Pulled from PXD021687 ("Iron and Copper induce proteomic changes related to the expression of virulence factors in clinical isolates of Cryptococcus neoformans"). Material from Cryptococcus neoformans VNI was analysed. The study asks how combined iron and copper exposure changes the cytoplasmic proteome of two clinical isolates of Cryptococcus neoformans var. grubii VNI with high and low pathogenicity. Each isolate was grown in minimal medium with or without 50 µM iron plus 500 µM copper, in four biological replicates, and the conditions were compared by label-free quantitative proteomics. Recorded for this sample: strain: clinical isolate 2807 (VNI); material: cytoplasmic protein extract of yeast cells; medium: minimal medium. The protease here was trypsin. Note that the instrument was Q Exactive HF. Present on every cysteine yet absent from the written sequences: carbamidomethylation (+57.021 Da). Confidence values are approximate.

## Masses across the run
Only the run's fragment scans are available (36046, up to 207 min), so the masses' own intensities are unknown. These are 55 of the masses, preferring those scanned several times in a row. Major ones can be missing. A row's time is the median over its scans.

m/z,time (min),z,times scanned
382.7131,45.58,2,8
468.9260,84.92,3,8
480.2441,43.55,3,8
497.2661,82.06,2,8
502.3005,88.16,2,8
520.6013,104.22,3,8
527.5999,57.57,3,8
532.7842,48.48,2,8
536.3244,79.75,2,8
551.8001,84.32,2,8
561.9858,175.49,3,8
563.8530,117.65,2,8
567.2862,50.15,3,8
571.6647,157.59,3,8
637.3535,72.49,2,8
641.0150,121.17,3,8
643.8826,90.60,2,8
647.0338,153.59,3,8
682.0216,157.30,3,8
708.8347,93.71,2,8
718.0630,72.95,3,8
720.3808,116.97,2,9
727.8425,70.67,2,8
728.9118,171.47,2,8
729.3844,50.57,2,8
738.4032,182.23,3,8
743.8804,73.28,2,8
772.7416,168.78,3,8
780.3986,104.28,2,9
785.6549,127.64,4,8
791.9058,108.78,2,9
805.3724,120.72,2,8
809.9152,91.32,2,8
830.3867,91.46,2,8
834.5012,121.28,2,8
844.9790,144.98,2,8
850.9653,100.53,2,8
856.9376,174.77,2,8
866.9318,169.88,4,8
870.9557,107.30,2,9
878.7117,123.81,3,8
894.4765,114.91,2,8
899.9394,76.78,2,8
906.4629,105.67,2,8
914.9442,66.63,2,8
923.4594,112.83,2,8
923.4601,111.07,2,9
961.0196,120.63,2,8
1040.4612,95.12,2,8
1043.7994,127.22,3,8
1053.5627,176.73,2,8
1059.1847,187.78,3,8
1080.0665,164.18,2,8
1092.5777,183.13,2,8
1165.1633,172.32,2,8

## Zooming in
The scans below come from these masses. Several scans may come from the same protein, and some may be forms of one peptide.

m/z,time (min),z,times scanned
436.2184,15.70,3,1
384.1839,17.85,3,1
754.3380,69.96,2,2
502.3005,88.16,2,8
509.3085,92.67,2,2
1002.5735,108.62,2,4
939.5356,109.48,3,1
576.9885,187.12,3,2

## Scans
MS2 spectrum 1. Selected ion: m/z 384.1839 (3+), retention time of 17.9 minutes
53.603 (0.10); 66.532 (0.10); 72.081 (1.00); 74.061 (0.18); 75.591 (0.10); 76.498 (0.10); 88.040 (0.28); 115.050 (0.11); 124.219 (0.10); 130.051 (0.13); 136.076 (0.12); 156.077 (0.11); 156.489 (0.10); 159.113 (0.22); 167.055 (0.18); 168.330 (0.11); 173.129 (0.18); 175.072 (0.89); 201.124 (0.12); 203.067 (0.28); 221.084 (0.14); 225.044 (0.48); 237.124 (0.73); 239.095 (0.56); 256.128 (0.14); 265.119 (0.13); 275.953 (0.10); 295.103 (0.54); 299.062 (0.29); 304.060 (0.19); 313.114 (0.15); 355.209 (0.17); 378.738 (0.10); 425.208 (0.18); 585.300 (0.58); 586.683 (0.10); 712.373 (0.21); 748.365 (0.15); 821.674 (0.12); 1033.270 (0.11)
Ions assigned: 72.081 -> immonium V; 74.061 -> y1++; 88.040 -> a1; 136.076 -> immonium Y; 175.072 -> a2; 201.124 -> y2-NH3; 203.067 -> b2; 237.124 -> int TY-CO; 265.119 -> int TY; 355.209 -> y3; 425.208 -> y7++; 585.300 -> y5; 748.365 -> y6
Proposed sequence: DSVTYTEHAK - 0.99
From: Histone H4 (CNAG_01648, J9VUB1)

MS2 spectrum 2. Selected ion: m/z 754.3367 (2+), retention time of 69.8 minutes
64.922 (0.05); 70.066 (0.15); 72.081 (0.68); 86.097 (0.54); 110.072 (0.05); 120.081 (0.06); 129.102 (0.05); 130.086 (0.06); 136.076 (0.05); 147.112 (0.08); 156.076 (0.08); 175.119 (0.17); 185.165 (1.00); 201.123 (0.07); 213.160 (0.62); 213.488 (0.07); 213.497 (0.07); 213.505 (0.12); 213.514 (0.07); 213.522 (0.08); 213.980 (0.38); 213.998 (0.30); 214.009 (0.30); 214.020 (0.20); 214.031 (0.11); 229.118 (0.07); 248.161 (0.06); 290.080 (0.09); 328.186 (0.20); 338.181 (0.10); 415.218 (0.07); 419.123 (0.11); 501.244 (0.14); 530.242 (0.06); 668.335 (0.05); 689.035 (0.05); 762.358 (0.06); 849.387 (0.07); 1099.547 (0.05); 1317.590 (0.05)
Ions assigned: 72.081 -> immonium V; 86.097 -> immonium L/I; 120.081 -> immonium F; 136.076 -> immonium Y; 175.119 -> y1; 185.165 -> a2; 201.123 -> int LD-CO; 213.160 -> b2; 229.118 -> int LD; 328.186 -> b3; 338.181 -> y2; 415.218 -> b4; 501.244 -> y3; 530.242 -> b5; 762.358 -> y6; 849.387 -> y7
Proposed sequence: VLDSDESGGFYYR - 0.99
From: 3-isopropylmalate dehydrogenase (CNAG_00450, J9VE48)

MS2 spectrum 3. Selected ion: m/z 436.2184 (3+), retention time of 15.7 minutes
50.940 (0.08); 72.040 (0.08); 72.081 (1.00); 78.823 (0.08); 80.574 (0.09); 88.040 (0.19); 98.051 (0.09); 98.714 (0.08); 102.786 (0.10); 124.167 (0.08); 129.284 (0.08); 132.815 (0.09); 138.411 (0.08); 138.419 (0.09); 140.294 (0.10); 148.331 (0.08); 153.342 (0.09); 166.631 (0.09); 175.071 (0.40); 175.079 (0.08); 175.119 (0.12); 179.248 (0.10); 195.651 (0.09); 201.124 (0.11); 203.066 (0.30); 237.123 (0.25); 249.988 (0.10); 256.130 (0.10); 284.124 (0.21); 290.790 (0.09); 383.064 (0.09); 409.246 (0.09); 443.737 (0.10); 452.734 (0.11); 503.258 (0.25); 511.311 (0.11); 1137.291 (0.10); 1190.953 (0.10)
Against scan 1, the neutral mass is about 156.10 Da heavier. Recurring here: that scan's b2. Shifted by that mass, divided by the ion's charge: that scan's y3 to 511.311 (y4 here), y7++ to 503.258 (y8++ here).
Ions assigned: 72.081 -> immonium V; 88.040 -> a1; 175.071 -> a2; 175.119 -> y1; 201.124 -> int VT; 203.066 -> b2; 284.124 -> b3-H2O; 452.734 -> y7++; 503.258 -> y8++; 511.311 -> y4
Proposed sequence: DSVTYTEHAKR - 0.99
From: Histone H4 (CNAG_01648, J9VUB1)

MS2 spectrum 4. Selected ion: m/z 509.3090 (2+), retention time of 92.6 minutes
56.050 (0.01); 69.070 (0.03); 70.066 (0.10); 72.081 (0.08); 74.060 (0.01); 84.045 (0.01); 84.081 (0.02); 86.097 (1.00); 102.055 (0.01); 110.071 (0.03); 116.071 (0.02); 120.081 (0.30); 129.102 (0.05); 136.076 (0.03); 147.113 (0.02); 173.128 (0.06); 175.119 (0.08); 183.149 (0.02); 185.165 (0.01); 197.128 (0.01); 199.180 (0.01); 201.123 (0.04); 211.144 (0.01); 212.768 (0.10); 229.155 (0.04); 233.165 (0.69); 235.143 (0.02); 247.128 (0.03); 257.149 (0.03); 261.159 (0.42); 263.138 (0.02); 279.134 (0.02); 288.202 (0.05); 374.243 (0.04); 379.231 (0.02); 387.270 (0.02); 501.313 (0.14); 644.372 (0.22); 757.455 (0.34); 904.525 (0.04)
Ions assigned: 72.081 -> immonium V; 86.097 -> immonium L/I; 120.081 -> immonium F; 175.119 -> y1; 229.155 -> int LE(me)-CO; 233.165 -> a2; 257.149 -> int LE(me); 261.159 -> b2; 288.202 -> y2; 374.243 -> b3; 379.231 -> y6++; 387.270 -> y3; 501.313 -> y4; 644.372 -> y5; 757.455 -> y6; 904.525 -> y7
Proposed sequence: IFLE(me)NVIR - 0.90
From: Histone H4 (CNAG_01648, J9VUB1)

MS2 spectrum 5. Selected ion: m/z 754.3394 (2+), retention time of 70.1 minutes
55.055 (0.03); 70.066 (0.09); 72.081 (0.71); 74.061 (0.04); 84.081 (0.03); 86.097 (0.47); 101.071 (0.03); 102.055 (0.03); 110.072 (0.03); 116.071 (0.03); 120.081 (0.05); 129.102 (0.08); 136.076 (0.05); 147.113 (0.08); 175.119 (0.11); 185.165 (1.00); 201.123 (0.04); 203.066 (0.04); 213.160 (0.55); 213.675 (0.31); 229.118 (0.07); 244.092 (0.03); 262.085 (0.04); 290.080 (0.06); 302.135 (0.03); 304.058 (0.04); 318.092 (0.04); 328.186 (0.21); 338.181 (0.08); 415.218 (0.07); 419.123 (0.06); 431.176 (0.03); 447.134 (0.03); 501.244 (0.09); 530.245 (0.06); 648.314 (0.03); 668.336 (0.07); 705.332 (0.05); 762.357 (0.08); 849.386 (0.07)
Same precursor as scan 2 and at about the same time. The peaks in common include that scan's b3, b4, b5, y1, y2, y3, y6 and y7.
Ions assigned: 72.081 -> immonium V; 86.097 -> immonium L/I; 102.055 -> immonium E; 120.081 -> immonium F; 136.076 -> immonium Y; 175.119 -> y1; 185.165 -> a2; 201.123 -> int LD-CO; 203.066 -> int DS; 213.160 -> b2; 229.118 -> int LD; 318.092 -> int DSD; 328.186 -> b3; 338.181 -> y2; 415.218 -> b4; 431.176 -> int LDSD; 447.134 -> int DSDE; 501.244 -> y3; 530.245 -> b5; 648.314 -> y4; 705.332 -> y5; 762.357 -> y6; 849.386 -> y7
Proposed sequence: VLDSDESGGFYYR - 0.99
From: 3-isopropylmalate dehydrogenase (CNAG_00450, J9VE48)

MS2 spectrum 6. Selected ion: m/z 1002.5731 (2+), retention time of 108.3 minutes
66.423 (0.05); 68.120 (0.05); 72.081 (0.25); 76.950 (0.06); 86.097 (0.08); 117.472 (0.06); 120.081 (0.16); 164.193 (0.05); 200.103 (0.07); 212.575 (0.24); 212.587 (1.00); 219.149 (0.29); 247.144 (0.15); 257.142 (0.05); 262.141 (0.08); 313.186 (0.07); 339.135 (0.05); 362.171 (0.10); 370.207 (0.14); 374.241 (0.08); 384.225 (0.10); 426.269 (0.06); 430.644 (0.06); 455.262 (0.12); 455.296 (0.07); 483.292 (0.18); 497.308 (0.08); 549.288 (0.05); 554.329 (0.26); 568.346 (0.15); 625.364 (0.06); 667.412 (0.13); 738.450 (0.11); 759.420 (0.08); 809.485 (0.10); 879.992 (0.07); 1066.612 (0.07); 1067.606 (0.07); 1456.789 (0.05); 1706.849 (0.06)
Ions assigned: 72.081 -> immonium V; 86.097 -> immonium L/I; 262.141 -> y2; 313.186 -> int AQI; 370.207 -> b4; 384.225 -> int AAQI; 426.269 -> int QIAL; 455.296 -> a5; 483.292 -> b5; 549.288 -> y5; 554.329 -> b6; 667.412 -> b7; 738.450 -> b8; 759.420 -> y7; 809.485 -> b9; 1066.612 -> y10; 1067.606 -> y10 13C
Proposed sequence: VAAQIALAAEPPLPITSVDK - 0.99
From: 3-isopropylmalate dehydrogenase (CNAG_00450, J9VE48)

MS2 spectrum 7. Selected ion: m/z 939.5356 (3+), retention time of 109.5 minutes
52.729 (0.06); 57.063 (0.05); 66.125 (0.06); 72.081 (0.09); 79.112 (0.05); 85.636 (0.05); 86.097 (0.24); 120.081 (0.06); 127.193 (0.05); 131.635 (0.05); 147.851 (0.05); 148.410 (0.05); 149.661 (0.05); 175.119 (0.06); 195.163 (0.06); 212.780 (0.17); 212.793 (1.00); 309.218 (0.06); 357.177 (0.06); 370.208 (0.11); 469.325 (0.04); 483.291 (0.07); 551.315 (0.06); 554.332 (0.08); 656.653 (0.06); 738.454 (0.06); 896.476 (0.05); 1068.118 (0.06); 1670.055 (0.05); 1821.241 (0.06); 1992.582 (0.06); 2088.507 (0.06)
Relative to scan 6, the neutral mass is about 812.45 Da heavier. Recurring here: that scan's b4, b5, b6 and b8.
Ions assigned: 72.081 -> immonium V; 86.097 -> immonium L/I; 175.119 -> y1; 370.208 -> b4; 483.291 -> b5; 554.332 -> b6; 738.454 -> b8
Proposed sequence: VAAQIALAAEPPLPITSVDKANVLATSR - 0.60; else something else - 0.40
From: 3-isopropylmalate dehydrogenase (CNAG_00450, J9VE48), if the peptide is right

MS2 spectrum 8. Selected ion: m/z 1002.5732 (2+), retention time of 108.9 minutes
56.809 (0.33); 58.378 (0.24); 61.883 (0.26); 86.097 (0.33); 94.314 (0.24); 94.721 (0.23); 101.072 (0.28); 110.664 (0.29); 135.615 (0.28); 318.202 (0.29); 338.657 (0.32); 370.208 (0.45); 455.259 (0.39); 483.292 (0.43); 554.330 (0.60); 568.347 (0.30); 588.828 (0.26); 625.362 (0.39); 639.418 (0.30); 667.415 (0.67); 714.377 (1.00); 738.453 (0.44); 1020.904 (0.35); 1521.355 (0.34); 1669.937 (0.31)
The same precursor as scan 6. The peaks in common include that scan's b4, b5, b6, b7 and b8.
Ions assigned: 86.097 -> immonium L/I; 101.072 -> immonium Q; 370.208 -> b4; 483.292 -> b5; 554.330 -> b6; 639.418 -> a7; 667.415 -> b7; 738.453 -> b8
Proposed sequence: VAAQIALAAEPPLPITSVDK - 0.90
From: 3-isopropylmalate dehydrogenase (CNAG_00450, J9VE48)

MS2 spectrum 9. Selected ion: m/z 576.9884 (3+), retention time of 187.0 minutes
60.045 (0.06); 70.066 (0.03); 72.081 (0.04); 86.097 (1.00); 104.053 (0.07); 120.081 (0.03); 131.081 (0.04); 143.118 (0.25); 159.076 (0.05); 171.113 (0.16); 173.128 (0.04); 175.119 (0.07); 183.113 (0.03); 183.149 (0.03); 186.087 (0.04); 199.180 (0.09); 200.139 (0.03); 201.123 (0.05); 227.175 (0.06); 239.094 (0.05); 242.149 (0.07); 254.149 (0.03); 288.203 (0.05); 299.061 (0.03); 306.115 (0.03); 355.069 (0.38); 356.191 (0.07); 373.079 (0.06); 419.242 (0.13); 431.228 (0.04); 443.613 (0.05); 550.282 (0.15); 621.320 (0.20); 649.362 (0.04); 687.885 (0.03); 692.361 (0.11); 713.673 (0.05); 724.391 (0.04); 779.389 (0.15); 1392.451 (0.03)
Ions assigned: 60.045 -> immonium S; 70.066 -> immonium P; 86.097 -> immonium L/I; 104.053 -> immonium M; 131.081 -> int GT-CO; 143.118 -> a2; 159.076 -> int GT; 171.113 -> b2; 173.128 -> int LS-CO; 175.119 -> y1; 183.113 -> int LS-H2O; 186.087 -> int AN; 199.180 -> int IL-CO; 201.123 -> int LS; 227.175 -> int IL; 242.149 -> b3; 288.203 -> y2; 356.191 -> b4; 419.242 -> y3; 550.282 -> y4; 621.320 -> y5; 692.361 -> y6; 724.391 -> b8; 779.389 -> y7
Proposed sequence: GIANPIGTILSAAMMLR - 0.99
From: 3-isopropylmalate dehydrogenase (CNAG_00450, J9VE48)

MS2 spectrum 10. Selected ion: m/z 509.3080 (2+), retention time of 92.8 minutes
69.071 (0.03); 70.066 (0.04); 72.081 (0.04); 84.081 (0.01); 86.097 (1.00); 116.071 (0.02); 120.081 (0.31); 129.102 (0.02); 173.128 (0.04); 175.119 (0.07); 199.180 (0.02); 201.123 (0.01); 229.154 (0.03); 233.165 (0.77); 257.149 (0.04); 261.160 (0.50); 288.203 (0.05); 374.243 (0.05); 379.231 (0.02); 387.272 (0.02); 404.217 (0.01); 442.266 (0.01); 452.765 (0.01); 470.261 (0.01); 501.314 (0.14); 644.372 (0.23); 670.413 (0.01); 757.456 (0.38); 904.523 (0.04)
The same precursor as scan 4 and at about the same time. The peaks in common include that scan's y1, y2, y3, y4, y5, y6, y6++ and y7.
Ions assigned: 72.081 -> immonium V; 86.097 -> immonium L/I; 120.081 -> immonium F; 175.119 -> y1; 229.154 -> int LE(me)-CO; 233.165 -> a2; 257.149 -> int LE(me); 261.160 -> b2; 288.203 -> y2; 374.243 -> b3; 379.231 -> y6++; 387.272 -> y3; 404.217 -> int FLE(me); 452.765 -> y7++; 470.261 -> int LE(me)NV; 501.314 -> y4; 644.372 -> y5; 757.456 -> y6; 904.523 -> y7
Proposed sequence: IFLE(me)NVIR - 0.90
From: Histone H4 (CNAG_01648, J9VUB1)

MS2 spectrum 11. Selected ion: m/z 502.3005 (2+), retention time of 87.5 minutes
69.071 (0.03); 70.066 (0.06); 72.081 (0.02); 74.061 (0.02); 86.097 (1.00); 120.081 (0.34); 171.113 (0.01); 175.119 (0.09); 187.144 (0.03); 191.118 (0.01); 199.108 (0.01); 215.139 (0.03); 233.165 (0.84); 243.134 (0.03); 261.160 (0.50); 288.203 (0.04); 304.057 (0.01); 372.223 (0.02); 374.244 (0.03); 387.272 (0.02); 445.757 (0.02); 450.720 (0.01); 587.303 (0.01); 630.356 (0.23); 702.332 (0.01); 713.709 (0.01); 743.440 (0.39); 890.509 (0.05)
Compared with scan 10, this peptide measures about 14.01 Da lighter. Shared peaks include scan 10's b2, b3, y1, y2 and y3. Shifted by that mass, divided by the ion's charge: scan 10's y5 to 630.356, y6 to 743.440, y6++ to 372.223, y7 to 890.509, y7++ to 445.757.
Ions assigned: 72.081 -> immonium V; 86.097 -> immonium L/I; 120.081 -> immonium F; 175.119 -> y1; 215.139 -> int LE-CO; 233.165 -> a2; 243.134 -> int LE; 261.160 -> b2; 288.203 -> y2; 372.223 -> y6++; 374.244 -> b3; 387.272 -> y3; 445.757 -> y7++; 630.356 -> y5; 743.440 -> y6; 890.509 -> y7
Proposed sequence: IFLENVIR - 0.99
From: Histone H4 (CNAG_01648, J9VUB1)

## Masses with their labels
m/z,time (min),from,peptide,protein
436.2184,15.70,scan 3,DSVTYTEHAKR,Histone H4 (J9VUB1)
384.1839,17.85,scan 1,DSVTYTEHAK,Histone H4 (J9VUB1)
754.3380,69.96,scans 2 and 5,VLDSDESGGFYYR,3-isopropylmalate dehydrogenase (J9VE48)
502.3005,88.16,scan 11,IFLENVIR,Histone H4 (J9VUB1)
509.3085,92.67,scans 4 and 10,IFLE(me)NVIR,Histone H4 (J9VUB1)
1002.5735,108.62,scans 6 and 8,VAAQIALAAEPPLPITSVDK,3-isopropylmalate dehydrogenase (J9VE48)
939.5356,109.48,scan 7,VAAQIALAAEPPLPITSVDKANVLATSR (uncertain),"3-isopropylmalate dehydrogenase (J9VE48), if the peptide is right"
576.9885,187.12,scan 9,GIANPIGTILSAAMMLR,3-isopropylmalate dehydrogenase (J9VE48)

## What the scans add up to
- Scans 1, 3, 4, 10 and 11: 3 peptides of Histone H4 (CNAG_01648, J9VUB1). These scans cover residues 61-79 of its 103 residues.
- Scans 2, 5, 6, 8 and 9: 3 peptides of 3-isopropylmalate dehydrogenase (CNAG_00450, J9VE48). These scans cover residues 173-192, 299-315 and 334-346 of its 373 residues. Scan 7 may belong here too.